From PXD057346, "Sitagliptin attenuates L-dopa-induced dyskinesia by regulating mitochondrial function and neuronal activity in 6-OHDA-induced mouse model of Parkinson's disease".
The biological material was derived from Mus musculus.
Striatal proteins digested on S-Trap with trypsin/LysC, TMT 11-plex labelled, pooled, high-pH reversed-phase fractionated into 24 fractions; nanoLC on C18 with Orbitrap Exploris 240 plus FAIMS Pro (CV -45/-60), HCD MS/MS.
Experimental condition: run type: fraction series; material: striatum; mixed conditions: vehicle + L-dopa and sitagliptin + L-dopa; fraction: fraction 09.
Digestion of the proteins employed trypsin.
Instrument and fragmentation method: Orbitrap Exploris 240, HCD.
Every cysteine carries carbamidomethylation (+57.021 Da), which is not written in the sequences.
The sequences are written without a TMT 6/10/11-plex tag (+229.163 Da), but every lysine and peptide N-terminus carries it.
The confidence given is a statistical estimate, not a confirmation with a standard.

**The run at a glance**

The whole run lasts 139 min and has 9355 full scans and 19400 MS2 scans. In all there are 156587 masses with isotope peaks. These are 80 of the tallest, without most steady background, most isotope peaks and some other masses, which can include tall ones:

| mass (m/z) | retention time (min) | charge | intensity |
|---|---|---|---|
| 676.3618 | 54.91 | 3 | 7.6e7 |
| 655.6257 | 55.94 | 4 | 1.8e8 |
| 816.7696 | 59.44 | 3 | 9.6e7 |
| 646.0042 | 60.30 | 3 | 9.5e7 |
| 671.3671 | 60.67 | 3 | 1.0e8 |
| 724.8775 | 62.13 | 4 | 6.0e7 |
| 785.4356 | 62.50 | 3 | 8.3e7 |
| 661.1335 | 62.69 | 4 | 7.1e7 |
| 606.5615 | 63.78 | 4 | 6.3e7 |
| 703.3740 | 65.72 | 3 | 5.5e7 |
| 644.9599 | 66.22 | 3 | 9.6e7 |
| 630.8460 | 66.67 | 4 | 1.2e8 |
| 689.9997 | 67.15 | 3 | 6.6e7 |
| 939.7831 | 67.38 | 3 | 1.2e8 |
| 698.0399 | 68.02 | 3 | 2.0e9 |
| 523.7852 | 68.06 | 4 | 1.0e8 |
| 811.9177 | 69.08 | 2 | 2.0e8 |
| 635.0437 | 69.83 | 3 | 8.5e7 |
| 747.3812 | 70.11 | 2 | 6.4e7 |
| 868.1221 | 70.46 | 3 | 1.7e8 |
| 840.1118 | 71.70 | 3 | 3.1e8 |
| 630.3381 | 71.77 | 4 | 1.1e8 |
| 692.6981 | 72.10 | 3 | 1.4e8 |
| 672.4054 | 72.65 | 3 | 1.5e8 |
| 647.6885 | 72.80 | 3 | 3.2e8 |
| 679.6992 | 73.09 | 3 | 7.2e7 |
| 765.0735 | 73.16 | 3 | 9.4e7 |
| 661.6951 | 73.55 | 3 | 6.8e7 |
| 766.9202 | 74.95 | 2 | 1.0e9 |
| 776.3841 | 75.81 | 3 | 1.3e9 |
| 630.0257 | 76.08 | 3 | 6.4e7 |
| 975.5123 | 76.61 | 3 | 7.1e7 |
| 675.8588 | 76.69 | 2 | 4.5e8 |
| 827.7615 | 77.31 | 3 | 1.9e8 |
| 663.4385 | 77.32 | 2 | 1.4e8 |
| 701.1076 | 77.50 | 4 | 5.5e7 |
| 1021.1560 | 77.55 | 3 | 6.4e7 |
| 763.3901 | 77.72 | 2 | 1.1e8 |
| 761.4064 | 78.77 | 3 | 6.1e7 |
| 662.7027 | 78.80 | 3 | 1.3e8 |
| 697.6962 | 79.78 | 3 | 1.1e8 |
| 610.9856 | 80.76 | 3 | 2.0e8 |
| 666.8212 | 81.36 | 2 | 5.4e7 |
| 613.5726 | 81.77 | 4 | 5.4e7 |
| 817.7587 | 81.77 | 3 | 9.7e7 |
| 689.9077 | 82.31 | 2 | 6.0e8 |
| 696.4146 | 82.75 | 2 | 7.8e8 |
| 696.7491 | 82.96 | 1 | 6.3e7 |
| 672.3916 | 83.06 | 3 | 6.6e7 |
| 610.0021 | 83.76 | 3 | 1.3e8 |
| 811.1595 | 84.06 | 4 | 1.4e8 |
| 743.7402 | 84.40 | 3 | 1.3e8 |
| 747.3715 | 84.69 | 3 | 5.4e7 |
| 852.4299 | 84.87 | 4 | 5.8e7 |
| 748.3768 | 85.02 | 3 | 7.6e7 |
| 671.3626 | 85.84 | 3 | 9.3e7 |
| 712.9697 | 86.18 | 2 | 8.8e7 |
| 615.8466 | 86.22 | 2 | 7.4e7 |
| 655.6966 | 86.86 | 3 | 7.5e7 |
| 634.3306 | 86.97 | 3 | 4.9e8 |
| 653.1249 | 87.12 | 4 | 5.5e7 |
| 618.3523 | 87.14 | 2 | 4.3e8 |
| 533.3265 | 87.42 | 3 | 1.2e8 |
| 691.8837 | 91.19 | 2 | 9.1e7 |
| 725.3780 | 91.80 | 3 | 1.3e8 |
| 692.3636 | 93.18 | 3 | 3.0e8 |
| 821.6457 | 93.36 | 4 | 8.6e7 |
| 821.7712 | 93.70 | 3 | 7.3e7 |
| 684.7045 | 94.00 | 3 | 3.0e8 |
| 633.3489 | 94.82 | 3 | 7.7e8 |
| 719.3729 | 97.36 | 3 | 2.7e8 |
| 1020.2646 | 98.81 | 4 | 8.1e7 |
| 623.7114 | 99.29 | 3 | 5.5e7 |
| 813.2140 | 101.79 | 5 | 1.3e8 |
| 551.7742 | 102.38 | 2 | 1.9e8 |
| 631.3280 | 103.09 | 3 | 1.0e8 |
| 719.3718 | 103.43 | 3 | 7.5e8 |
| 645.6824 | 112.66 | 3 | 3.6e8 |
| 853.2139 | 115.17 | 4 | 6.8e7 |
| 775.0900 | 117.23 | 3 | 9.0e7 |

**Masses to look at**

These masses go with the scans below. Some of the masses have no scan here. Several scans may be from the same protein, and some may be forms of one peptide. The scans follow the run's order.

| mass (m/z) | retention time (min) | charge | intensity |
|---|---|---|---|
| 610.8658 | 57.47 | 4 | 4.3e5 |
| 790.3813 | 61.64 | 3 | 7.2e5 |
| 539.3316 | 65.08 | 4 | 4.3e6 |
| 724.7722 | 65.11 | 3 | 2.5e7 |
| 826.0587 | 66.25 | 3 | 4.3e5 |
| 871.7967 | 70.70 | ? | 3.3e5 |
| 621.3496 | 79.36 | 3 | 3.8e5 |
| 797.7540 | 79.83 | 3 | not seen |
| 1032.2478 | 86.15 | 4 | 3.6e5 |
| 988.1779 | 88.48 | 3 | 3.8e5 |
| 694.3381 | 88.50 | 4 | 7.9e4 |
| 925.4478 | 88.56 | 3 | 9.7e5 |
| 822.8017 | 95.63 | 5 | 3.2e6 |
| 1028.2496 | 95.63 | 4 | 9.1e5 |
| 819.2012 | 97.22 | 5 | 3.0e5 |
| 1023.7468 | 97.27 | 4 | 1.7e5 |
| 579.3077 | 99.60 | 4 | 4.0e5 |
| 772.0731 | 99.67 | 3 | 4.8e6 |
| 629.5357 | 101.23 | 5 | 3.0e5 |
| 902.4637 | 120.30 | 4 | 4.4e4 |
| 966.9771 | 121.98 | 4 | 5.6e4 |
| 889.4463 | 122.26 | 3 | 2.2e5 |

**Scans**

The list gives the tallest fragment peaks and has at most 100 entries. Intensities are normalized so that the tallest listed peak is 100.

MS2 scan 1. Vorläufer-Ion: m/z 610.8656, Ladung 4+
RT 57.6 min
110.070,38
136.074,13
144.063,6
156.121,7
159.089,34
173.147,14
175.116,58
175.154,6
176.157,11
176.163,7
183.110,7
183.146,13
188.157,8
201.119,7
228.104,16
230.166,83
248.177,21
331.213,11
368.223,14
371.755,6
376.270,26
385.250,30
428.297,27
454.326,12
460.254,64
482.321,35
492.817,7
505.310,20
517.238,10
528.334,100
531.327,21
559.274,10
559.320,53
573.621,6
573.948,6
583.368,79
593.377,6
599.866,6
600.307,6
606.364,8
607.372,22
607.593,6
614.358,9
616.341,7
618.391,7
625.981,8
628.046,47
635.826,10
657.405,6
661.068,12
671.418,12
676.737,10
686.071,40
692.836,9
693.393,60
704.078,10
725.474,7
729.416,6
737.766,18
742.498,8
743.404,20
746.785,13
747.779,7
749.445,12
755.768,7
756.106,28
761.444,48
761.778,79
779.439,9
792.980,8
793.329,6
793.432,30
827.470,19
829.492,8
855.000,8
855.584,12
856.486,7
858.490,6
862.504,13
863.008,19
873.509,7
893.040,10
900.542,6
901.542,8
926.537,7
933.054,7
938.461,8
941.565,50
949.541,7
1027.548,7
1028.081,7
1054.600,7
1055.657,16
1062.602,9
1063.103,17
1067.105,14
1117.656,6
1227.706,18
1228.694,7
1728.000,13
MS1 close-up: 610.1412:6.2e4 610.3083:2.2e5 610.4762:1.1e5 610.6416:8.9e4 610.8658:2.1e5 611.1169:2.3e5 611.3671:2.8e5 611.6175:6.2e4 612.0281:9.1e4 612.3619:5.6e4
Ranking:
* TEVPSLKGDAEIKPLR, 99%
Assigned peaks:
| m/z | ion |
|---|---|
| 175.116 | y1+ |
| 183.110 | internal-SL-H2O |
| 201.119 | internal-SL |
| 230.166 | intact tag |
| 331.213 | b1+ |
| 368.223 | y3-NH3+ |
| 371.755 | y4++ |
| 385.250 | y3+ |
| 428.297 | y5++ |
| 460.254 | b2+ |
| 492.817 | y6++ |
| 528.334 | y7++ |
| 531.327 | a3+ |
| 559.320 | b3+ |
| 606.364 | parent-H2O++++ |
| 607.372 | b7++ |
| 614.358 | y9++ |
| 628.046 | y13+++ |
| 661.068 | y14+++ |
| 671.418 | internal-AEIK |
| 686.071 | b13+++ |
| 693.393 | b9++ |
| 704.078 | y15+++ |
| 725.474 | y4-NH3+ |
| 742.498 | y4+ |
| 743.404 | b5+ |
| 792.980 | y10++ |
| 793.432 | b11++ |
| 827.470 | internal-PSLKGD |
| 855.584 | y5+ |
| 856.486 | b6+ |
| 893.040 | y12++ |
| 933.054 | y13-NH3++ |
| 941.565 | y13++ |
| 1055.657 | y7+ |
| 1227.706 | y9+ |

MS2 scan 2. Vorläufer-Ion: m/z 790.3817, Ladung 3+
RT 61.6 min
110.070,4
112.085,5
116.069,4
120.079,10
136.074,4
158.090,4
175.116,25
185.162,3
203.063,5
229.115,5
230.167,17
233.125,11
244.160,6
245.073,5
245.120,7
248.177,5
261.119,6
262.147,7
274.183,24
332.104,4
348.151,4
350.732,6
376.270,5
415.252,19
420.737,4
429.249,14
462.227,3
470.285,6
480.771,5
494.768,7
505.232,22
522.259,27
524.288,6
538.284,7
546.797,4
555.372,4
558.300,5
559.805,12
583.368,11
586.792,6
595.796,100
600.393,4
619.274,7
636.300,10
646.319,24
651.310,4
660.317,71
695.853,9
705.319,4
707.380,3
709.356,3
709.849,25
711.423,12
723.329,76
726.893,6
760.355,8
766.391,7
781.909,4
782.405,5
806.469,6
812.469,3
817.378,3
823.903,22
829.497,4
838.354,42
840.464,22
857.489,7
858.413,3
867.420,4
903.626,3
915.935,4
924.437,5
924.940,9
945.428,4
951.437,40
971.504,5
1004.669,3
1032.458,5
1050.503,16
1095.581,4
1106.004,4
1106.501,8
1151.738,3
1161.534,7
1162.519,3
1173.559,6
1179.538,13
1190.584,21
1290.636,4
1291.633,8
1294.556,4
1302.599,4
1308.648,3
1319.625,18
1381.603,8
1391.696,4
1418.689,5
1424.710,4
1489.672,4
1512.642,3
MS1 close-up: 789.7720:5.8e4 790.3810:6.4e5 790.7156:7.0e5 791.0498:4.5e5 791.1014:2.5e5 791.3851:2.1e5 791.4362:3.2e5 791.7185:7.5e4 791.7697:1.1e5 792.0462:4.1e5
Ranking:
* TRIQEMSDEVLDSNPYSR, 99%
Assigned peaks:
| m/z | ion |
|---|---|
| 112.085 | immonium R-NH3 |
| 136.074 | immonium Y |
| 158.090 | y1-NH3+ |
| 175.116 | y1+ |
| 203.063 | internal-SD |
| 229.115 | internal-EV |
| 230.167 | intact tag |
| 233.125 | internal-PY-CO |
| 244.160 | b2++ |
| 245.073 | internal-DE |
| 245.120 | y2-NH3+ |
| 261.119 | internal-PY |
| 262.147 | y2+ |
| 332.104 | internal-SDE |
| 348.151 | internal-PYS |
| 420.737 | b5-NH3++ |
| 429.249 | b5++ |
| 470.285 | b2-NH3+ |
| 494.768 | b6++ |
| 505.232 | y4-NH3+ |
| 522.259 | y4+ |
| 538.284 | b7++ |
| 583.368 | b3-NH3+ |
| 586.792 | b8-H2O++ |
| 595.796 | b8++ |
| 600.393 | b3+ |
| 619.274 | y5-NH3+ |
| 636.300 | y5+ |
| 651.310 | b9-H2O++ |
| 660.317 | b9++ |
| 705.319 | y6-H2O+ |
| 709.849 | b10++ |
| 711.423 | b4-NH3+ |
| 723.329 | y6+ |
| 766.391 | b11++ |
| 823.903 | b12++ |
| 829.497 | a5+ |
| 838.354 | y7+ |
| 840.464 | b5-NH3+ |
| 857.489 | b5+ |
| 858.413 | b13-H2O++ |
| 867.420 | b13++ |
| 924.437 | b14++ |
| 924.940 | b14++ M+1 |
| 951.437 | y8+ |
| 971.504 | b6-NH3+ |
| 1050.503 | y9+ |
| 1161.534 | y10-H2O+ |
| 1162.519 | y10-NH3+ |
| 1173.559 | b8-NH3+ |
| 1179.538 | y10+ |
| 1190.584 | b8+ |
| 1291.633 | a9+ |
| 1302.599 | b9-NH3+ |
| 1319.625 | b9+ |
| 1381.603 | y12+ |
| 1418.689 | b10+ |
| 1512.642 | y13+ |
Probable second peptide in the scan: AGAESDGQFQFTGIKK, charge 3, m/z 791.10; its peaks: y1+ 376.270, b4+ 558.300, b6+ 760.355, b7+ 817.378, y4+ 903.626, b8+ 945.428, y5+ 1004.669, y6+ 1151.738

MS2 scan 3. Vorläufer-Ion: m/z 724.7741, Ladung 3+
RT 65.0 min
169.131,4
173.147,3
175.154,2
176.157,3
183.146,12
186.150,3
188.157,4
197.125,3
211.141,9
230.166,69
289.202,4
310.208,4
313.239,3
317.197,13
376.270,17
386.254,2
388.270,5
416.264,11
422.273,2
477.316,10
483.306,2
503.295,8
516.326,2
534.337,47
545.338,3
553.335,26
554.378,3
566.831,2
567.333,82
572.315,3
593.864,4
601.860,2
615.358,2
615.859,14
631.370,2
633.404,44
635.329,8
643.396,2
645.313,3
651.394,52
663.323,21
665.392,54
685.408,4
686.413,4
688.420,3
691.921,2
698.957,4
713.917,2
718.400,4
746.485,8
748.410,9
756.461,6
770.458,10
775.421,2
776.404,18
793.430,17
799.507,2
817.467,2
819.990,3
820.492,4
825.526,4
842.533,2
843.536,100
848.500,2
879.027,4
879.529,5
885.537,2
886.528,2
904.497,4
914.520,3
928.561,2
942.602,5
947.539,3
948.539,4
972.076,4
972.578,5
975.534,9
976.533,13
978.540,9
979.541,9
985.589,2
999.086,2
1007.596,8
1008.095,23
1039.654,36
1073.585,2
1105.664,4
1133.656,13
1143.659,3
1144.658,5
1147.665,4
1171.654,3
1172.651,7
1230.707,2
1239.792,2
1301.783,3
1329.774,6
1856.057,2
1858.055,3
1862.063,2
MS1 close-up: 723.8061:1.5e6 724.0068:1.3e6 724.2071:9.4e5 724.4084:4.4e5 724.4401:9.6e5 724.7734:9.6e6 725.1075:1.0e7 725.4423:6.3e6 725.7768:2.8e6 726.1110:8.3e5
Ranking:
* SVSCLKPVPIVGTK, 99%
Assigned peaks:
| m/z | ion |
|---|---|
| 169.131 | internal-PV-CO |
| 183.146 | internal-PI-CO |
| 197.125 | internal-PV |
| 211.141 | internal-PI |
| 230.166 | intact tag |
| 289.202 | a1+ |
| 310.208 | internal-VPI |
| 317.197 | b1+ |
| 376.270 | y1+ |
| 388.270 | a2+ |
| 416.264 | b2+ |
| 422.273 | y6++ |
| 477.316 | y2+ |
| 503.295 | b3+ |
| 516.326 | y3-H2O+ |
| 534.337 | y3+ |
| 554.378 | internal-KPV |
| 567.333 | b6++ |
| 615.859 | b7++ |
| 631.370 | internal-CLK |
| 633.404 | y4+ |
| 635.329 | a4+ |
| 645.313 | b4-H2O+ |
| 663.323 | b4+ |
| 665.392 | b8++ |
| 698.957 | y9++ |
| 713.917 | b9++ |
| 718.400 | internal-SCLK |
| 746.485 | y5+ |
| 748.410 | a5+ |
| 770.458 | b10++ |
| 776.404 | b5+ |
| 819.990 | b11++ |
| 820.492 | b11++ M+1 |
| 825.526 | y6-H2O+ |
| 843.536 | y6+ |
| 848.500 | b12++ |
| 879.027 | y12++ |
| 879.529 | y12++ M+1 |
| 928.561 | y13++ |
| 942.602 | y7+ |
| 1039.654 | y8+ |
| 1105.664 | a6+ |
| 1133.656 | b6+ |
| 1230.707 | b7+ |
| 1301.783 | a8+ |
| 1329.774 | b8+ |

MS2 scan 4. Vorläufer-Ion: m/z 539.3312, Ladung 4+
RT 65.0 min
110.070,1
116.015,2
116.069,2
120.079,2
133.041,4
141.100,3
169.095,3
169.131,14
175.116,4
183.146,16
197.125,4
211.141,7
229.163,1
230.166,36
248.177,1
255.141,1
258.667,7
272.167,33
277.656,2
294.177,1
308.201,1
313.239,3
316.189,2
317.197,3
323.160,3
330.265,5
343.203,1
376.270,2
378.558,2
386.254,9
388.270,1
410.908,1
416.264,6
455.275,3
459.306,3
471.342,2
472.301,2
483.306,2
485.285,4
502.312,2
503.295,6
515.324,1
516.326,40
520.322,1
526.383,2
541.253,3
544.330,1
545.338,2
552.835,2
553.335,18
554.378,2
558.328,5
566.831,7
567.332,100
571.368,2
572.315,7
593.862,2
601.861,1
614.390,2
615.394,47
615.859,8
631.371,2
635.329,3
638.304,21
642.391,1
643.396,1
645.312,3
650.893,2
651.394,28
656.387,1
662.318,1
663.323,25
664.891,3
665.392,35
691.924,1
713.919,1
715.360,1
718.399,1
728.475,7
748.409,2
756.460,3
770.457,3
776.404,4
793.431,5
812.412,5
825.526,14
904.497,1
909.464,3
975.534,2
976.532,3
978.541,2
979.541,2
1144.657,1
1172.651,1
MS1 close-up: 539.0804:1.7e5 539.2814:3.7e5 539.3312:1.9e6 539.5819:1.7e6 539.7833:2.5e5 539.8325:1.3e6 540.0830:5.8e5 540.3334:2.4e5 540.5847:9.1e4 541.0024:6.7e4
Relative to scan 3, this peptide measures about 18.00 Da lighter. The peaks in common include scan 3's b4+, b5+, b6++, b7++, b8++, b9++, b10++ and y1+. Moved by the same mass: scan 3's y2+ to 459.306, y3+ to 516.326, y4+ to 615.394, y5+ to 728.475, y6+ to 825.526.
Ranking:
* SVSCLKPVPIVGT(-18.01)K, 90%
Assigned peaks:
| m/z | ion |
|---|---|
| 133.041 | immonium C(cam) |
| 169.131 | internal-PV-CO |
| 183.146 | internal-PI-CO |
| 197.125 | internal-PV |
| 211.141 | internal-PI |
| 230.166 | intact tag |
| 258.667 | y3++ |
| 294.177 | internal-PVP |
| 308.201 | y4++ |
| 317.197 | b1+ |
| 376.270 | y1+ |
| 388.270 | a2+ |
| 416.264 | b2+ |
| 459.306 | y2+ |
| 471.342 | internal-LK |
| 485.285 | b3-H2O+ |
| 503.295 | b3+ |
| 516.326 | y3+ |
| 554.378 | internal-KPV |
| 558.328 | b6-H2O++ |
| 567.332 | b6++ |
| 615.394 | y4+ |
| 615.859 | b7++ |
| 631.371 | internal-CLK |
| 635.329 | a4+ |
| 645.312 | b4-H2O+ |
| 656.387 | b8-H2O++ |
| 663.323 | b4+ |
| 665.392 | b8++ |
| 713.919 | b9++ |
| 718.399 | internal-SCLK |
| 728.475 | y5+ |
| 748.409 | a5+ |
| 770.457 | b10++ |
| 776.404 | b5+ |
| 825.526 | y6+ |

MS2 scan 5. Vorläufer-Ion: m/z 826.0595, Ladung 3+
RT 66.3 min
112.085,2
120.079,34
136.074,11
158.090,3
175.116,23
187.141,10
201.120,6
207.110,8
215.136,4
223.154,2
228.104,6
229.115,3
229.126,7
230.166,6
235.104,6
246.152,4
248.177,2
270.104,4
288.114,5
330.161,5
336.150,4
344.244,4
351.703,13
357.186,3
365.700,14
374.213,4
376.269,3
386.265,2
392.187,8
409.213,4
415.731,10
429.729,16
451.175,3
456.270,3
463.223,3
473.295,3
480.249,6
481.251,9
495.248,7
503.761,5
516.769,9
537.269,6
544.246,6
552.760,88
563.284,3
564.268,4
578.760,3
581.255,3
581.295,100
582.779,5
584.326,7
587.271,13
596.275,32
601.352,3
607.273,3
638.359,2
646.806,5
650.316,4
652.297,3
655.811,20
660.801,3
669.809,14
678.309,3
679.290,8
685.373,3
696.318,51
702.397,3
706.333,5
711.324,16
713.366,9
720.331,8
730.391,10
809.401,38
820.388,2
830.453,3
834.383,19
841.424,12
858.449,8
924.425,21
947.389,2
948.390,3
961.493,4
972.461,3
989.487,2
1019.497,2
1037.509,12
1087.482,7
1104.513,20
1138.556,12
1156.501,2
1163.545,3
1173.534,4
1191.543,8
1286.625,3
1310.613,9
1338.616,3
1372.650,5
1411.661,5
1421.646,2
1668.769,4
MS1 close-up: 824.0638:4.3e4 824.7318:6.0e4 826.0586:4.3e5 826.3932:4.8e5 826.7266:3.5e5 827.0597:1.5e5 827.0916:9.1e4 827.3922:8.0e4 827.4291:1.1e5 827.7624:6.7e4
Ranking:
* RSQEQMDSFTLDIN(+0.98)TAYAR, 99%
Assigned peaks:
| m/z | ion |
|---|---|
| 112.085 | immonium R-NH3 |
| 120.079 | immonium F |
| 136.074 | immonium Y |
| 158.090 | y1-NH3+ |
| 175.116 | y1+ |
| 187.141 | internal-TL-CO |
| 201.120 | internal-LD-CO |
| 207.110 | internal-SF-CO |
| 215.136 | internal-TL |
| 229.115 | internal-LD |
| 229.126 | y2-NH3+ |
| 230.166 | intact tag |
| 235.104 | internal-SF |
| 246.152 | y2+ |
| 270.104 | internal-N(+0.98)TA-H2O |
| 288.114 | internal-N(+0.98)TA |
| 330.161 | internal-TLD |
| 336.150 | internal-SFT |
| 357.186 | b4-NH3++ |
| 365.700 | b4++ |
| 386.265 | b1+ |
| 392.187 | y3-NH3+ |
| 409.213 | y3+ |
| 429.729 | b5++ |
| 451.175 | internal-DSFT |
| 456.270 | b2-NH3+ |
| 463.223 | y4-NH3+ |
| 473.295 | b2+ |
| 480.249 | y4+ |
| 495.248 | b6++ |
| 544.246 | b7-NH3++ |
| 552.760 | b7++ |
| 563.284 | y5-H2O+ |
| 564.268 | y5-NH3+ |
| 581.295 | y5+ |
| 584.326 | b3-NH3+ |
| 587.271 | b8-H2O++ |
| 596.275 | b8++ |
| 601.352 | b3+ |
| 660.801 | b9-H2O++ |
| 669.809 | b9++ |
| 678.309 | y6-H2O+ |
| 679.290 | y6-NH3+ |
| 696.318 | y6+ |
| 702.397 | a4+ |
| 711.324 | b10-H2O++ |
| 713.366 | b4-NH3+ |
| 720.331 | b10++ |
| 730.391 | b4+ |
| 809.401 | y7+ |
| 820.388 | parent-NH3+++ |
| 830.453 | a5+ |
| 834.383 | b12++ |
| 841.424 | b5-NH3+ |
| 858.449 | b5+ |
| 924.425 | y8+ |
| 961.493 | a6+ |
| 972.461 | b6-NH3+ |
| 989.487 | b6+ |
| 1019.497 | y9-H2O+ |
| 1037.509 | y9+ |
| 1087.482 | b7-NH3+ |
| 1104.513 | b7+ |
| 1138.556 | y10+ |
| 1163.545 | a8+ |
| 1173.534 | b8-H2O+ |
| 1191.543 | b8+ |
| 1310.613 | a9+ |
| 1338.616 | b9+ |
| 1372.650 | y12+ |
| 1421.646 | b10-H2O+ |

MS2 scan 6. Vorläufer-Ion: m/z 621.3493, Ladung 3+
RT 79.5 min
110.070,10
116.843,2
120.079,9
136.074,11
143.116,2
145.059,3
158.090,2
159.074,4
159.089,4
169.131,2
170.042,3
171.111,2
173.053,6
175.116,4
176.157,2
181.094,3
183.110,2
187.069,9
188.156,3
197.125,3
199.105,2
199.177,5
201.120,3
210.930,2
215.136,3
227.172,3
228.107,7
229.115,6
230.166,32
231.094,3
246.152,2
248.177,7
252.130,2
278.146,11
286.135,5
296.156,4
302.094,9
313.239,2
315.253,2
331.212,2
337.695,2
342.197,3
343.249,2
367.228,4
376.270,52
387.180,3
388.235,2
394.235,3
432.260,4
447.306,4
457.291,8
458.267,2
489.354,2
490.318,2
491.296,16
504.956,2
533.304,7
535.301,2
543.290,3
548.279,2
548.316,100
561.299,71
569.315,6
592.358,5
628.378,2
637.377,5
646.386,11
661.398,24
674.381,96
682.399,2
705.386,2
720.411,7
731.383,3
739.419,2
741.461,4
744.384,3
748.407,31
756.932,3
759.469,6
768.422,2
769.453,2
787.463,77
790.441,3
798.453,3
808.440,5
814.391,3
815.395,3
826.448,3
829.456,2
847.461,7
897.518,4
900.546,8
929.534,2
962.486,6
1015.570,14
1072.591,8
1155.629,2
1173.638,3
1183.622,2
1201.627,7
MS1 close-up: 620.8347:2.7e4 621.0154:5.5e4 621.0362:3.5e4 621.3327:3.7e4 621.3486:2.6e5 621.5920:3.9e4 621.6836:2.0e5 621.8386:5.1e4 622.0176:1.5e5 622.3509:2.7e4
Ranking:
* TTEILLDGEIGDK, 99%
Assigned peaks:
| m/z | ion |
|---|---|
| 143.116 | internal-IG-CO |
| 145.059 | internal-DG-CO |
| 159.074 | internal-GE-CO |
| 171.111 | internal-IG |
| 173.053 | internal-DG |
| 187.069 | internal-GE |
| 199.177 | internal-IL-CO |
| 201.120 | internal-LD-CO |
| 227.172 | internal-IL |
| 229.115 | internal-LD |
| 230.166 | intact tag |
| 231.094 | internal-TE |
| 246.152 | y2++ |
| 286.135 | internal-LDG |
| 302.094 | internal-DGE |
| 331.212 | b1+ |
| 342.197 | internal-LLD |
| 376.270 | y1+ |
| 432.260 | b2+ |
| 491.296 | y2+ |
| 533.304 | a3+ |
| 543.290 | b3-H2O+ |
| 548.316 | y3+ |
| 561.299 | b3+ |
| 646.386 | a4+ |
| 661.398 | y4+ |
| 674.381 | b4+ |
| 759.469 | a5+ |
| 769.453 | b5-H2O+ |
| 787.463 | b5+ |
| 790.441 | y5+ |
| 829.456 | y6-H2O+ |
| 847.461 | y6+ |
| 900.546 | b6+ |
| 962.486 | y7+ |
| 1015.570 | b7+ |
| 1072.591 | b8+ |
| 1173.638 | a9+ |
| 1183.622 | b9-H2O+ |
| 1201.627 | b9+ |

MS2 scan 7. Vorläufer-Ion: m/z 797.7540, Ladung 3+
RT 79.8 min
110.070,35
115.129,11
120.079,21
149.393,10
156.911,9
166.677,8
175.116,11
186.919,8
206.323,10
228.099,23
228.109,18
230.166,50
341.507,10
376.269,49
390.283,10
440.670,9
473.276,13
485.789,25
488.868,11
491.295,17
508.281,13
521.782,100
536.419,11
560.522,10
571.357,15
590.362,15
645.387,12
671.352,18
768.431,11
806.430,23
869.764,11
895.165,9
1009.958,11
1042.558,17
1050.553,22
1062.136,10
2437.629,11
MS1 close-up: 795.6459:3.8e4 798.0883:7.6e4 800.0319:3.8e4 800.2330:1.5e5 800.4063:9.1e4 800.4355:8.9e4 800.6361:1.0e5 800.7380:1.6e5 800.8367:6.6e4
Ranking:
* LLDREADGIEPFSEVDK, 90%
Assigned peaks:
| m/z | ion |
|---|---|
| 120.079 | immonium F |
| 230.166 | intact tag |
| 376.269 | y1+ |
| 491.295 | y2+ |
| 521.782 | b7++ |
| 571.357 | b3+ |
| 590.362 | y3+ |
| 671.352 | b10++ |
| 806.430 | y5+ |
| 1042.558 | b7+ |
| 1050.553 | y7+ |

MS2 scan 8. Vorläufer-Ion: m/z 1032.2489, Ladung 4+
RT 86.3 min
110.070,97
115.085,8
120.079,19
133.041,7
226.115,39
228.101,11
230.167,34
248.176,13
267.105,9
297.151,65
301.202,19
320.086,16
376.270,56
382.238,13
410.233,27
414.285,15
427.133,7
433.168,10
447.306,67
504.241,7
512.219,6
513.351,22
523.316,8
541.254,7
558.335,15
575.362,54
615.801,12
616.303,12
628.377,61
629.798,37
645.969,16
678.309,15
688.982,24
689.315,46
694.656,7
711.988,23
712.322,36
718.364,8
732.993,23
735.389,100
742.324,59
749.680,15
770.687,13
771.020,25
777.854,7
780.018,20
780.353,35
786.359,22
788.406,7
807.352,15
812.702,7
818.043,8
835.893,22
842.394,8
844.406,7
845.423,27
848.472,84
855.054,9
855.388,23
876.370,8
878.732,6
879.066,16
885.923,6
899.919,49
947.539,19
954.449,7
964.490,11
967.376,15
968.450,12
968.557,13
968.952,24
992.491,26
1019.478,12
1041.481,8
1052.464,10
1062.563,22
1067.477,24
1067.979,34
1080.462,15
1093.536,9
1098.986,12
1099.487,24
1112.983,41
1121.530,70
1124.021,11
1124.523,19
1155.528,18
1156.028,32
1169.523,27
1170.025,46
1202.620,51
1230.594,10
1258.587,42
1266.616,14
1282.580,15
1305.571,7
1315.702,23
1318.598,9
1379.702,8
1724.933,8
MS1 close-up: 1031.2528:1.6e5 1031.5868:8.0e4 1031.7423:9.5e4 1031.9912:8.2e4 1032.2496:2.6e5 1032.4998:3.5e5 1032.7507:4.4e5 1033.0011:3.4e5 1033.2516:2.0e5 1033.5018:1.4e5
Ranking:
* AIVDCGFEHPSEVQHECIPQAILGM(+15.99)DVLCQAK, 99%
Assigned peaks:
| m/z | ion |
|---|---|
| 110.070 | immonium H |
| 120.079 | immonium F |
| 133.041 | immonium C(cam) |
| 226.115 | internal-PQ |
| 230.167 | intact tag |
| 267.105 | internal-EH |
| 297.151 | internal-PQA |
| 301.202 | b1+ |
| 320.086 | internal-GM(+15.99)D |
| 376.270 | y1+ |
| 410.233 | internal-IPQA |
| 414.285 | b2+ |
| 427.133 | internal-HEC |
| 433.168 | internal-LGM(+15.99)D |
| 447.306 | y2+ |
| 513.351 | b3+ |
| 523.316 | internal-PQAIL |
| 541.254 | internal-PSEVQ |
| 558.335 | y3-NH3+ |
| 575.362 | y3+ |
| 628.377 | b4+ |
| 629.798 | b9++ |
| 645.969 | b15+++ |
| 678.309 | internal-PSEVQH |
| 688.982 | b16+++ |
| 689.315 | b16+++ M+1 |
| 718.364 | y4-NH3+ |
| 735.389 | y4+ |
| 742.324 | b17+++ |
| 780.018 | b18+++ |
| 780.353 | b18+++ M+1 |
| 786.359 | b12++ |
| 788.406 | b5+ |
| 835.893 | b13++ |
| 845.423 | b6+ |
| 848.472 | y5+ |
| 855.054 | b20+++ |
| 855.388 | b20+++ M+1 |
| 878.732 | b21+++ |
| 879.066 | b21+++ M+1 |
| 899.919 | b14++ |
| 947.539 | y6+ |
| 964.490 | a7+ |
| 968.450 | b15++ |
| 968.952 | b15++ M+1 |
| 992.491 | b7+ |
| 1062.563 | y7+ |
| 1093.536 | a8+ |
| 1112.983 | b17++ |
| 1121.530 | b8+ |
| 1169.523 | b18++ |
| 1170.025 | b18++ M+1 |
| 1202.620 | y9-CH4SO+ |
| 1230.594 | a9+ |
| 1258.587 | b9+ |
| 1266.616 | y9+ |
| 1315.702 | y10-CH4SO+ |
| 1379.702 | y10+ |
| 1724.933 | y14-CH4SO+ |

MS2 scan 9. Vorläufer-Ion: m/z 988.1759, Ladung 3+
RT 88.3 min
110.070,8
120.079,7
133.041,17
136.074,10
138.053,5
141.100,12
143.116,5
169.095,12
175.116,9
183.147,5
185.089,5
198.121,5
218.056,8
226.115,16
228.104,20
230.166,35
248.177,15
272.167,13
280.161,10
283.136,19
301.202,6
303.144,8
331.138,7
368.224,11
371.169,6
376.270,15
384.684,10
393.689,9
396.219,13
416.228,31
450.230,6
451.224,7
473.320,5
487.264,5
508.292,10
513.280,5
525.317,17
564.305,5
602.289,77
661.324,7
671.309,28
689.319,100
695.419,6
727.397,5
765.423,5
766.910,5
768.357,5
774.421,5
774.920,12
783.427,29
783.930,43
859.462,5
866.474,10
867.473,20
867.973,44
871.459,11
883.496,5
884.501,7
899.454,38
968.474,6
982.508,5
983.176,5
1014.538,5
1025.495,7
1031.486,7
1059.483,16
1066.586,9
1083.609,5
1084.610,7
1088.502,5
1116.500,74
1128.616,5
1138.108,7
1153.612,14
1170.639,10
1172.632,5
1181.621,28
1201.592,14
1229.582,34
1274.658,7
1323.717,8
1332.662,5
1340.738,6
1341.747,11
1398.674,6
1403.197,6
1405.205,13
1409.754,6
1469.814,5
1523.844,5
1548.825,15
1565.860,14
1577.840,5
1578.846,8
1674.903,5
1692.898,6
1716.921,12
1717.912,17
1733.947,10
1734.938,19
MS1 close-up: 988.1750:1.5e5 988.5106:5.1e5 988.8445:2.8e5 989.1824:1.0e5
Ranking:
* ADADSPLCGIPAPQGISSLTSAVPRPR, 99%
Assigned peaks:
| m/z | ion |
|---|---|
| 133.041 | immonium C(cam) |
| 141.100 | internal-PA-CO |
| 169.095 | internal-PA |
| 175.116 | y1+ |
| 185.089 | internal-SP |
| 198.121 | internal-PQ-CO |
| 218.056 | internal-CG |
| 226.115 | internal-PQ |
| 230.166 | intact tag |
| 272.167 | y2+ |
| 283.136 | internal-PQG |
| 301.202 | b1+ |
| 331.138 | internal-LCG |
| 371.169 | internal-PLC |
| 396.219 | internal-PQGI |
| 416.228 | b2+ |
| 451.224 | internal-PAPQG |
| 487.264 | b3+ |
| 508.292 | y4-NH3+ |
| 525.317 | y4+ |
| 564.305 | internal-PAPQGI |
| 602.289 | b4+ |
| 661.324 | a5+ |
| 671.309 | b5-H2O+ |
| 689.319 | b5+ |
| 695.419 | y6+ |
| 765.423 | y7-NH3+ |
| 768.357 | b6-H2O+ |
| 774.421 | y15-H2O++ |
| 774.920 | y15-NH3++ |
| 783.427 | y15++ |
| 783.930 | y15++ M+1 |
| 866.474 | y8-NH3+ |
| 867.473 | y17++ |
| 871.459 | a7+ |
| 883.496 | y8+ |
| 899.454 | b7+ |
| 982.508 | parent-NH3+++ |
| 1031.486 | a8+ |
| 1059.483 | b8+ |
| 1066.586 | y10-NH3+ |
| 1083.609 | y10+ |
| 1088.502 | a9+ |
| 1116.500 | b9+ |
| 1153.612 | y11-NH3+ |
| 1170.639 | y11+ |
| 1201.592 | a10+ |
| 1229.582 | b10+ |
| 1323.717 | y13-NH3+ |
| 1340.738 | y13+ |
| 1548.825 | y15-NH3+ |
| 1565.860 | y15+ |
| 1716.921 | y17-NH3+ |
| 1717.912 | y17-NH3+ M+1 |
| 1733.947 | y17+ |
| 1734.938 | y17+ M+1 |

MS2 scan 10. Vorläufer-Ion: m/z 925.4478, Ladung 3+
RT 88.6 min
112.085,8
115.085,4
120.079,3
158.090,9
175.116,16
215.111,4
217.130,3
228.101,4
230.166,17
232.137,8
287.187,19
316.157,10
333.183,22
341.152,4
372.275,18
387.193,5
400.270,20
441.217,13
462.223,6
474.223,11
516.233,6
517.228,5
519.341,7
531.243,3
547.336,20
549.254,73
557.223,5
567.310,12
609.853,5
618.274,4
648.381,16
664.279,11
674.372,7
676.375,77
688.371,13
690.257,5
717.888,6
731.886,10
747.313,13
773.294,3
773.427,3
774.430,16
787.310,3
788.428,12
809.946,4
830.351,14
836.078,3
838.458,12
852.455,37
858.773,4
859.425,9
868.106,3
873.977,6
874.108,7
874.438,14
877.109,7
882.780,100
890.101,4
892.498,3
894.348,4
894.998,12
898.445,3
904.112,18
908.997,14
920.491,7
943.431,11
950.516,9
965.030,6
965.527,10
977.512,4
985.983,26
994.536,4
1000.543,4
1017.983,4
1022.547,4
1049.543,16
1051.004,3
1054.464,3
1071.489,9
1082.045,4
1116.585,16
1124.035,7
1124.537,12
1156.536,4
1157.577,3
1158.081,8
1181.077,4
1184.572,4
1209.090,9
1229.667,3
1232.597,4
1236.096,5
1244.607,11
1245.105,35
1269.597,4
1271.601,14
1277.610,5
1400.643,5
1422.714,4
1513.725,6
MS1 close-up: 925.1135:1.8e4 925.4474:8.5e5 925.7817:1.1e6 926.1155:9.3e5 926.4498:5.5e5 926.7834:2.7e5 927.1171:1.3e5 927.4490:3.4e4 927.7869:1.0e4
Ranking:
* GIFEPFGRIESIQLM(+15.99)M(+15.99)DSETGR, 99%
Assigned peaks:
| m/z | ion |
|---|---|
| 112.085 | immonium R-NH3 |
| 120.079 | immonium F |
| 158.090 | y1-NH3+ |
| 175.116 | y1+ |
| 215.111 | y2-NH3+ |
| 230.166 | intact tag |
| 232.137 | y2+ |
| 287.187 | b1+ |
| 316.157 | y3-NH3+ |
| 333.183 | y3+ |
| 372.275 | a2+ |
| 400.270 | b2+ |
| 462.223 | y4+ |
| 519.341 | a3+ |
| 531.243 | y5-H2O+ |
| 547.336 | b3+ |
| 549.254 | y5+ |
| 567.310 | b8++ |
| 648.381 | a4+ |
| 664.279 | y6+ |
| 676.375 | b4+ |
| 688.371 | b10++ |
| 731.886 | b11++ |
| 747.313 | y7-CH4SO+ |
| 773.427 | b5+ |
| 788.428 | b12++ |
| 852.455 | b13++ |
| 892.498 | a6+ |
| 894.348 | y8-CH4SO+ |
| 904.112 | parent-CH4SO+++ |
| 908.997 | b14++ |
| 920.491 | b6+ |
| 977.512 | b7+ |
| 1116.585 | b8-NH3+ |
| 1229.667 | b9-NH3+ |

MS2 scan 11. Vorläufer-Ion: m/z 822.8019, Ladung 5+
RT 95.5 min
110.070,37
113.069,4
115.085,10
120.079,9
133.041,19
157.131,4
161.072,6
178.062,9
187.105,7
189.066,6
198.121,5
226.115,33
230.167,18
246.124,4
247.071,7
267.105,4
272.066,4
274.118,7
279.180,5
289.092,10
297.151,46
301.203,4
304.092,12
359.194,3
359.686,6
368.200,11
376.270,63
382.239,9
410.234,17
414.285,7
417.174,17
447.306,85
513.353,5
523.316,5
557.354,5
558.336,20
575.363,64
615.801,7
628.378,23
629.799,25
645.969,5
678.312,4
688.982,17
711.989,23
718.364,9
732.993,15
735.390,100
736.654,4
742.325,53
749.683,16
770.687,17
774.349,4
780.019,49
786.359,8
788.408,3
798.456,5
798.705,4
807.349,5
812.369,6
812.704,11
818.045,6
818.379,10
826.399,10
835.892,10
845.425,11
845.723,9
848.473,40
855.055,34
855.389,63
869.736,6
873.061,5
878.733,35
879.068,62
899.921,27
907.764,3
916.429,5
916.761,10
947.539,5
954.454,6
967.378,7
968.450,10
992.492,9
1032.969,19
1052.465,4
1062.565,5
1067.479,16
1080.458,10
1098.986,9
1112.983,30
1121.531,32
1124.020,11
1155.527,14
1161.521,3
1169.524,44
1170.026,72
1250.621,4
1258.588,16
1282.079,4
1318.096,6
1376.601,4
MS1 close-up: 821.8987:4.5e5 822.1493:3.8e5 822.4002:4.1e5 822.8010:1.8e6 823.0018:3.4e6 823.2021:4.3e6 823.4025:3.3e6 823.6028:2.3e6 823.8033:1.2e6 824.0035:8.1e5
Compared with scan 8, this peptide measures about 15.99 Da lighter. Recurring here: that scan's b21+++, y1+, y2+, y3+, y4+, y5+, y6+ and y7+. Moved by the same mass: scan 8's y9+ to 1250.621.
Ranking:
* AIVDCGFEHPSEVQHECIPQAILGMDVLCQAK, 99%
Assigned peaks:
| m/z | ion |
|---|---|
| 110.070 | immonium H |
| 120.079 | immonium F |
| 133.041 | immonium C(cam) |
| 161.072 | internal-GM-CO |
| 189.066 | internal-GM |
| 198.121 | internal-PQ-CO |
| 226.115 | internal-PQ |
| 230.167 | intact tag |
| 246.124 | internal-CI-CO |
| 247.071 | internal-MD |
| 267.105 | internal-EH |
| 274.118 | internal-CI |
| 289.092 | internal-CQ |
| 297.151 | internal-PQA |
| 301.203 | b1+ |
| 304.092 | internal-GMD |
| 359.686 | y4-NH3++ |
| 368.200 | y4++ |
| 376.270 | y1+ |
| 410.234 | internal-IPQA |
| 414.285 | b2+ |
| 417.174 | internal-LGMD |
| 447.306 | y2+ |
| 513.353 | b3+ |
| 523.316 | internal-PQAIL |
| 557.354 | y3-H2O+ |
| 558.336 | y3-NH3+ |
| 575.363 | y3+ |
| 628.378 | b4+ |
| 629.799 | b9++ |
| 645.969 | b15+++ |
| 678.312 | internal-PSEVQH |
| 688.982 | b16+++ |
| 718.364 | y4-NH3+ |
| 735.390 | y4+ |
| 742.325 | b17+++ |
| 780.019 | b18+++ |
| 786.359 | b12++ |
| 788.408 | b5+ |
| 812.369 | b19+++ |
| 812.704 | b19+++ M+1 |
| 835.892 | b13++ |
| 845.425 | b6+ |
| 848.473 | y5+ |
| 855.055 | b20+++ |
| 855.389 | b20+++ M+1 |
| 878.733 | b21+++ |
| 879.068 | b21+++ M+1 |
| 899.921 | b14++ |
| 916.429 | b22+++ |
| 916.761 | b22+++ M+1 |
| 947.539 | y6+ |
| 968.450 | b15++ |
| 992.492 | b7+ |
| 1032.969 | b16++ |
| 1062.565 | y7+ |
| 1112.983 | b17++ |
| 1121.531 | b8+ |
| 1169.524 | b18++ |
| 1170.026 | b18++ M+1 |
| 1250.621 | y9+ |
| 1258.588 | b9+ |
| 1282.079 | b20++ |

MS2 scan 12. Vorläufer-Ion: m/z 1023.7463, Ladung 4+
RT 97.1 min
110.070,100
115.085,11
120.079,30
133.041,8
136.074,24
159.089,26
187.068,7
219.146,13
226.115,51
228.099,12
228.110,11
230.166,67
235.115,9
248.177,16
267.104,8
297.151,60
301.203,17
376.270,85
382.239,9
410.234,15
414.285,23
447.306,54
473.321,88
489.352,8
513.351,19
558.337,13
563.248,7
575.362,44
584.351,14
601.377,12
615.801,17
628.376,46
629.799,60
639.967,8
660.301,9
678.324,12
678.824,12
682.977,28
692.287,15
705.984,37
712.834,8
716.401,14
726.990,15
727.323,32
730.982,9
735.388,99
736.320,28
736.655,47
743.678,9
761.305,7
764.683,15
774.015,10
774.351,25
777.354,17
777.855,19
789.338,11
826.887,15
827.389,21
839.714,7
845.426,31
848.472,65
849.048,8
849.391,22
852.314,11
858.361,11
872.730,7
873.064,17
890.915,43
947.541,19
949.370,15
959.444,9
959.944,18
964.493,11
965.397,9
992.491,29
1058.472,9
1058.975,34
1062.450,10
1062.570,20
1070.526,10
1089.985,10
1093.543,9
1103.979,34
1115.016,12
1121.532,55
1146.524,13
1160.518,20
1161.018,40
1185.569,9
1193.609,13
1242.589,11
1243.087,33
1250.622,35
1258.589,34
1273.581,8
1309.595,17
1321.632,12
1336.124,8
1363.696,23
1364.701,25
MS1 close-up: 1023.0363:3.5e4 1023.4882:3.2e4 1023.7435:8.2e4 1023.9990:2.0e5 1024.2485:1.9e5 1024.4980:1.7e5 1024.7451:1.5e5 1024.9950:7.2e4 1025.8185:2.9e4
Relative to scan 11, this peptide measures about 18.02 Da lighter. Recurring here: that scan's y1+, y2+, y3+, y4+, y5+, y6+, y7+ and y9+. Moved by the same mass, divided by the ion's charge: that scan's b12++ to 777.354, b13++ to 826.887, b14++ to 890.915, b15++ to 959.444, b15+++ to 639.967.
Ranking:
* AIVDCGFEHPS(-18.01)EVQHECIPQAILGMDVLCQAK, 85%
* other, 15%
Assigned peaks:
| m/z | ion |
|---|---|
| 110.070 | immonium H |
| 120.079 | immonium F |
| 133.041 | immonium C(cam) |
| 226.115 | internal-PQ |
| 230.166 | intact tag |
| 235.115 | internal-HP |
| 267.104 | internal-EH |
| 297.151 | internal-PQA |
| 301.203 | b1+ |
| 376.270 | y1+ |
| 410.234 | internal-IPQA |
| 414.285 | b2+ |
| 447.306 | y2+ |
| 513.351 | b3+ |
| 558.337 | y3-NH3+ |
| 575.362 | y3+ |
| 628.376 | b4+ |
| 629.799 | b9++ |
| 639.967 | b15+++ |
| 660.301 | internal-PS(-18.01)EVQH |
| 678.324 | b10++ |
| 678.824 | b10++ M+1 |
| 682.977 | b16+++ |
| 712.834 | b11++ |
| 735.388 | y4+ |
| 736.320 | b17+++ |
| 736.655 | b17+++ M+1 |
| 774.015 | b18+++ |
| 774.351 | b18+++ M+1 |
| 777.354 | b12++ |
| 777.855 | b12++ M+1 |
| 826.887 | b13++ |
| 827.389 | b13++ M+1 |
| 845.426 | b6+ |
| 848.472 | y5+ |
| 849.048 | b20+++ |
| 872.730 | b21+++ |
| 873.064 | b21+++ M+1 |
| 890.915 | b14++ |
| 947.541 | y6+ |
| 959.444 | b15++ |
| 959.944 | b15++ M+1 |
| 964.493 | a7+ |
| 992.491 | b7+ |
| 1062.570 | y7+ |
| 1093.543 | a8+ |
| 1103.979 | b17++ |
| 1121.532 | b8+ |
| 1160.518 | b18++ |
| 1161.018 | b18++ M+1 |
| 1193.609 | y8+ |
| 1250.622 | y9+ |
| 1258.589 | b9+ |
| 1363.696 | y10+ |
| 1364.701 | y10+ M+1 |

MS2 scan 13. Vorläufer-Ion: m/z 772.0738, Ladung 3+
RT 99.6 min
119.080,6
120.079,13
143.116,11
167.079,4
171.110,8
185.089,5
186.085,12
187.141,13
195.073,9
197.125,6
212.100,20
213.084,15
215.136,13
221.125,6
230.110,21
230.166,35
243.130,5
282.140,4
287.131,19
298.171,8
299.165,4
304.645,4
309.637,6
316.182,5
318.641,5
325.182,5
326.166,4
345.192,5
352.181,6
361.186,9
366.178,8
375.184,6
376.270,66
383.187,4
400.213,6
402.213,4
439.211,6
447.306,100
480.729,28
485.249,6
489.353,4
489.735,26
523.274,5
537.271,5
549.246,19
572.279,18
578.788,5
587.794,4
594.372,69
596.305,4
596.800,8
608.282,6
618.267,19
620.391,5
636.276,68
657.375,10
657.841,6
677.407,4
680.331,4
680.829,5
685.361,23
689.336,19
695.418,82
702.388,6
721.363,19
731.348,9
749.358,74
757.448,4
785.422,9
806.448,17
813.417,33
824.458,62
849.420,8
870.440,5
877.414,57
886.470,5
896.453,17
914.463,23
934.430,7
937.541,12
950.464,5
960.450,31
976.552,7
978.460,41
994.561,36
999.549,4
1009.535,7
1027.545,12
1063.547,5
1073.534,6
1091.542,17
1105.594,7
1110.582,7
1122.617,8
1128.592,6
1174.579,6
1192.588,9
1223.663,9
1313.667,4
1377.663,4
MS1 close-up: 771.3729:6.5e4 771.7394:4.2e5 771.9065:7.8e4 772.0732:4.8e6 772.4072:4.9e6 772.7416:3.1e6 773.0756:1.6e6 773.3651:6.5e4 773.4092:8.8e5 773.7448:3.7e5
Ranking:
* DGM(+15.99)SLQTLTQGLETFAK, 99%
Assigned peaks:
| m/z | ion |
|---|---|
| 120.079 | immonium F |
| 143.116 | internal-GL-CO |
| 171.110 | internal-GL |
| 186.085 | internal-QG |
| 187.141 | internal-TL-CO |
| 197.125 | internal-TL-H2O |
| 212.100 | internal-QT-H2O |
| 215.136 | internal-TL |
| 230.110 | internal-QT |
| 230.166 | intact tag |
| 243.130 | internal-LE |
| 287.131 | internal-TQG |
| 298.171 | internal-TLT-H2O |
| 299.165 | internal-QGL |
| 316.182 | internal-TLT |
| 345.192 | b1+ |
| 376.270 | y1+ |
| 400.213 | internal-LTQG |
| 402.213 | b2+ |
| 447.306 | y2+ |
| 485.249 | b3-CH4SO+ |
| 549.246 | b3+ |
| 572.279 | b4-CH4SO+ |
| 594.372 | y3+ |
| 608.282 | a4+ |
| 618.267 | b4-H2O+ |
| 636.276 | b4+ |
| 677.407 | y4-H2O+ |
| 685.361 | b5-CH4SO+ |
| 695.418 | y4+ |
| 721.363 | a5+ |
| 731.348 | b5-H2O+ |
| 749.358 | b5+ |
| 806.448 | y5-H2O+ |
| 813.417 | b6-CH4SO+ |
| 824.458 | y5+ |
| 849.420 | a6+ |
| 877.414 | b6+ |
| 914.463 | b7-CH4SO+ |
| 937.541 | y6+ |
| 950.464 | a7+ |
| 960.450 | b7-H2O+ |
| 976.552 | y7-H2O+ |
| 978.460 | b7+ |
| 994.561 | y7+ |
| 1027.545 | b8-CH4SO+ |
| 1063.547 | a8+ |
| 1073.534 | b8-H2O+ |
| 1091.542 | b8+ |
| 1105.594 | y8-NH3+ |
| 1122.617 | y8+ |
| 1128.592 | b9-CH4SO+ |
| 1174.579 | b9-H2O+ |
| 1192.588 | b9+ |
| 1223.663 | y9+ |
| 1313.667 | b11-CH4SO+ |
| 1377.663 | b11+ |

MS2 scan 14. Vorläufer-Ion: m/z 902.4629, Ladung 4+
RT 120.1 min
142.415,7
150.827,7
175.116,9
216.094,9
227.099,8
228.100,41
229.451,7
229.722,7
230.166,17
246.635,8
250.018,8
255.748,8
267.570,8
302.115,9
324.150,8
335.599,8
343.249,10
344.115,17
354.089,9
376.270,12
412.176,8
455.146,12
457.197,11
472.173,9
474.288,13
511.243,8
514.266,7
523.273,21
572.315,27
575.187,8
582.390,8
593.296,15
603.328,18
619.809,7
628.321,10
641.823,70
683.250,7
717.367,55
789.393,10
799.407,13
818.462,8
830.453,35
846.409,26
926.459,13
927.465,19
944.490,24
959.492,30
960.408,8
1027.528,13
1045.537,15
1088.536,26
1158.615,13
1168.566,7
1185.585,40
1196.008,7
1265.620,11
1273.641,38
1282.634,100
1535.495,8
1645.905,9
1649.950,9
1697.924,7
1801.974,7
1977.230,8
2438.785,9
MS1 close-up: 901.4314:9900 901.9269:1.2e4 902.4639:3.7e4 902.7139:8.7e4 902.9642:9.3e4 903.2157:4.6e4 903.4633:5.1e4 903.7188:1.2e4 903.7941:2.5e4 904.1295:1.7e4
Ranking:
* LMENLNTLDLQNNDLLQIPPELGNCVQLR, 99%
Assigned peaks:
| m/z | ion |
|---|---|
| 175.116 | y1+ |
| 216.094 | internal-NT |
| 227.099 | internal-PE |
| 230.166 | intact tag |
| 324.150 | internal-PPE |
| 343.249 | b1+ |
| 344.115 | internal-NND |
| 457.197 | internal-NNDL |
| 472.173 | internal-QNND |
| 474.288 | b2+ |
| 511.243 | internal-PELGN |
| 593.296 | y10++ |
| 603.328 | b3+ |
| 641.823 | y11++ |
| 717.367 | b4+ |
| 789.393 | y6+ |
| 830.453 | b5+ |
| 846.409 | y7+ |
| 927.465 | b6-NH3+ |
| 944.490 | b6+ |
| 959.492 | y8+ |
| 1027.528 | b7-H2O+ |
| 1045.537 | b7+ |
| 1088.536 | y9+ |
| 1158.615 | b8+ |
| 1168.566 | y10-NH3+ |
| 1185.585 | y10+ |
| 1265.620 | y11-NH3+ |
| 1273.641 | b9+ |
| 1282.634 | y11+ |

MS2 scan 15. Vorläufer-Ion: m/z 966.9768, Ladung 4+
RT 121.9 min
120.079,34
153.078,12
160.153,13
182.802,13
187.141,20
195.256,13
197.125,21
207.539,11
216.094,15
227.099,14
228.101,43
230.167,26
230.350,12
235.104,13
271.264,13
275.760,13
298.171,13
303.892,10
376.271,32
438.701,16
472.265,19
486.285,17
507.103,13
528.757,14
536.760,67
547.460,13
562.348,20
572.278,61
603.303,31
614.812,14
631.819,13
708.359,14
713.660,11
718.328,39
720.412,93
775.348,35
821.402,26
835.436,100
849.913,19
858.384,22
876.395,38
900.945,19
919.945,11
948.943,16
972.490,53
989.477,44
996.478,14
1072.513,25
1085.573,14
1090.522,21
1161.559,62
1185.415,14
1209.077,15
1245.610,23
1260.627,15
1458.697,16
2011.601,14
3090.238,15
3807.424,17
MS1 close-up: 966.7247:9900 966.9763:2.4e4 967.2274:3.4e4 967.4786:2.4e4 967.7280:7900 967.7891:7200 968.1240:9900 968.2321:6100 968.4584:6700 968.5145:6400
Ranking:
* NQMN(+0.98)GTLTAVESFLTINTGPEGLCIHDGTWK picked at isotope +1, 85%
* other, 15%
Assigned peaks:
| m/z | ion |
|---|---|
| 120.079 | immonium F |
| 216.094 | internal-NT |
| 227.099 | internal-PE |
| 230.167 | intact tag |
| 235.104 | internal-SF |
| 376.271 | y1+ |
| 472.265 | b2+ |
| 562.348 | y2+ |
| 603.303 | b3+ |
| 708.359 | y10++ |
| 718.328 | b4+ |
| 720.412 | y4+ |
| 775.348 | b5+ |
| 821.402 | y12++ |
| 835.436 | y5+ |
| 849.913 | y13++ |
| 858.384 | b6-H2O+ |
| 876.395 | b6+ |
| 948.943 | y15-NH3++ |
| 972.490 | y6+ |
| 989.477 | b7+ |
| 1072.513 | b8-H2O+ |
| 1085.573 | y7+ |
| 1090.522 | b8+ |
| 1161.559 | b9+ |
| 1245.610 | y8+ |
| 1260.627 | b10+ |
| 1458.697 | b12-H2O+ |

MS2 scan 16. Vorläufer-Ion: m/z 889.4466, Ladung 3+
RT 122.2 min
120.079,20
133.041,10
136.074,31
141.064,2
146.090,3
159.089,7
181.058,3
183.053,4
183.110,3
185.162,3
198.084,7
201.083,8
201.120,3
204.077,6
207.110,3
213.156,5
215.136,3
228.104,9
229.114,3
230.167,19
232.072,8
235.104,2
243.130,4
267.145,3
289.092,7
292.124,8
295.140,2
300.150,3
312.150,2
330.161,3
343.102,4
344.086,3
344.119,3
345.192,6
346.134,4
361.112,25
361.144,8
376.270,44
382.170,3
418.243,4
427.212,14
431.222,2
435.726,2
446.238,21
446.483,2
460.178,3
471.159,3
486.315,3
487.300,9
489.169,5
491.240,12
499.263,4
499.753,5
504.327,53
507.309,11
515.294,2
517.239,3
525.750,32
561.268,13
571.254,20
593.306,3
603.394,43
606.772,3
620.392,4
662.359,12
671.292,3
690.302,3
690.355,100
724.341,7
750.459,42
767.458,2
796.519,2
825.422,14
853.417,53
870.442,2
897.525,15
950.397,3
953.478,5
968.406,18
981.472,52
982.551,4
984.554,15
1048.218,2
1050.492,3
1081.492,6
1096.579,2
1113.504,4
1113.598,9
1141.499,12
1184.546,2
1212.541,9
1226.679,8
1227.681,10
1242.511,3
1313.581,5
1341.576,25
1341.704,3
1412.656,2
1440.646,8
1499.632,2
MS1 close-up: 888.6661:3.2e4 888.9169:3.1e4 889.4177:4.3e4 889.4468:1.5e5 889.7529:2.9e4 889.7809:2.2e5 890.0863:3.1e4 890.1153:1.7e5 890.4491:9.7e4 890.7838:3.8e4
Ranking:
* DTPFYQCAEVLESFFVQK, 99%
Assigned peaks:
| m/z | ion |
|---|---|
| 120.079 | immonium F |
| 133.041 | immonium C(cam) |
| 136.074 | immonium Y |
| 185.162 | internal-VL-CO |
| 201.083 | internal-AE |
| 201.120 | internal-EV-CO |
| 204.077 | internal-CA-CO |
| 207.110 | internal-SF-CO |
| 213.156 | internal-VL |
| 215.136 | internal-LE-CO |
| 229.114 | internal-EV |
| 230.167 | intact tag |
| 232.072 | internal-CA |
| 235.104 | internal-SF |
| 243.130 | internal-LE |
| 267.145 | internal-FF-CO |
| 289.092 | internal-QC |
| 292.124 | internal-YQ |
| 295.140 | internal-FF |
| 300.150 | internal-AEV |
| 312.150 | internal-LES-H2O |
| 330.161 | internal-LES |
| 343.102 | internal-CAE-H2O |
| 345.192 | b1+ |
| 361.112 | internal-CAE |
| 376.270 | y1+ |
| 382.170 | internal-SFF |
| 418.243 | a2+ |
| 446.238 | b2+ |
| 460.178 | internal-CAEV |
| 486.315 | y2-H2O+ |
| 487.300 | y2-NH3+ |
| 489.169 | internal-QCAE |
| 504.327 | y2+ |
| 515.294 | a3+ |
| 603.394 | y3+ |
| 662.359 | a4+ |
| 690.355 | b4+ |
| 750.459 | y4+ |
| 825.422 | a5+ |
| 853.417 | b5+ |
| 897.525 | y5+ |
| 953.478 | a6+ |
| 981.472 | b6+ |
| 984.554 | y6+ |
| 1096.579 | y7-NH3+ |
| 1113.504 | a7+ |
| 1113.598 | y7+ |
| 1141.499 | b7+ |
| 1184.546 | a8+ |
| 1212.541 | b8+ |
| 1226.679 | y8+ |
| 1227.681 | y8+ M+1 |
| 1313.581 | a9+ |
| 1341.576 | b9+ |
| 1412.656 | a10+ |
| 1440.646 | b10+ |

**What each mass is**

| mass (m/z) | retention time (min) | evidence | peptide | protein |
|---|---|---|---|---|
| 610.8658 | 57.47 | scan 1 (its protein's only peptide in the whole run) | TEVPSLKGDAEIKPLR | Erich5 (rests on one peptide) |
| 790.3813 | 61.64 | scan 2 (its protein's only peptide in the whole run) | TRIQEMSDEVLDSNPYSR | Uba5 (rests on one peptide) |
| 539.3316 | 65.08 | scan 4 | SVSCLKPVPIVGT(-18.01)K | Sccpdh |
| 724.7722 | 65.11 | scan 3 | SVSCLKPVPIVGTK | Sccpdh |
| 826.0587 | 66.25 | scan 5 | RSQEQMDSFTLDIN(+0.98)TAYAR | Immt |
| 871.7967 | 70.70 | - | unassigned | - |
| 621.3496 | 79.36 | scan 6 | TTEILLDGEIGDK | Palm3 |
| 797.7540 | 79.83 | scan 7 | LLDREADGIEPFSEVDK | Palm3 |
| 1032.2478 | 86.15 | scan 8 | AIVDCGFEHPSEVQHECIPQAILGM(+15.99)DVLCQAK | Ddx39b (or a close relative) |
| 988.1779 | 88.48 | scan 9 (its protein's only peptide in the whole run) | ADADSPLCGIPAPQGISSLTSAVPRPR | Arhgap33 (rests on one peptide) |
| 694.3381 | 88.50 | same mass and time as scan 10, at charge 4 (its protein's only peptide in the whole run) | GIFEPFGRIESIQLM(+15.99)M(+15.99)DSETGR | Rbm39 (rests on one peptide) |
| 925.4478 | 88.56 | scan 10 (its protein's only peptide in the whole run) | GIFEPFGRIESIQLM(+15.99)M(+15.99)DSETGR | Rbm39 (rests on one peptide) |
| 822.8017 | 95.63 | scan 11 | AIVDCGFEHPSEVQHECIPQAILGMDVLCQAK | Ddx39b (or a close relative) |
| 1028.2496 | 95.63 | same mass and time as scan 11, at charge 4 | AIVDCGFEHPSEVQHECIPQAILGMDVLCQAK | Ddx39b (or a close relative) |
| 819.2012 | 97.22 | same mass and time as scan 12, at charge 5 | AIVDCGFEHPS(-18.01)EVQHECIPQAILGMDVLCQAK | Ddx39b (or a close relative) |
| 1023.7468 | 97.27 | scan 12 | AIVDCGFEHPS(-18.01)EVQHECIPQAILGMDVLCQAK | Ddx39b (or a close relative) |
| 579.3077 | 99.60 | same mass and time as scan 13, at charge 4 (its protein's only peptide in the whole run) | DGM(+15.99)SLQTLTQGLETFAK | Mdp1 (rests on one peptide) |
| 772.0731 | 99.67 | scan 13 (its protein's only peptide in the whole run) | DGM(+15.99)SLQTLTQGLETFAK | Mdp1 (rests on one peptide) |
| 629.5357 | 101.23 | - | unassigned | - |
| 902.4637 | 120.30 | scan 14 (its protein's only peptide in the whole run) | LMENLNTLDLQNNDLLQIPPELGNCVQLR | Lrrc40 (rests on one peptide) |
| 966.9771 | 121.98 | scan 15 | NQMN(+0.98)GTLTAVESFLTINTGPEGLCIHDGTWK picked at isotope +1 | Sccpdh |
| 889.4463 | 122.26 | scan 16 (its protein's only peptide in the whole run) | DTPFYQCAEVLESFFVQK | Bptf (rests on one peptide) |

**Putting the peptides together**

- Scans 3, 4 and 15: 2 peptides of Saccharopine dehydrogenase-like oxidoreductase (Sccpdh, Q8R127). These scans cover residues 168-198 and 215-228 of its 429 residues.
- Scans 6 and 7: 2 peptides of Paralemmin-3 (Palm3, A2TJV2). These scans cover residues 531-543 and 576-592 of its 734 residues.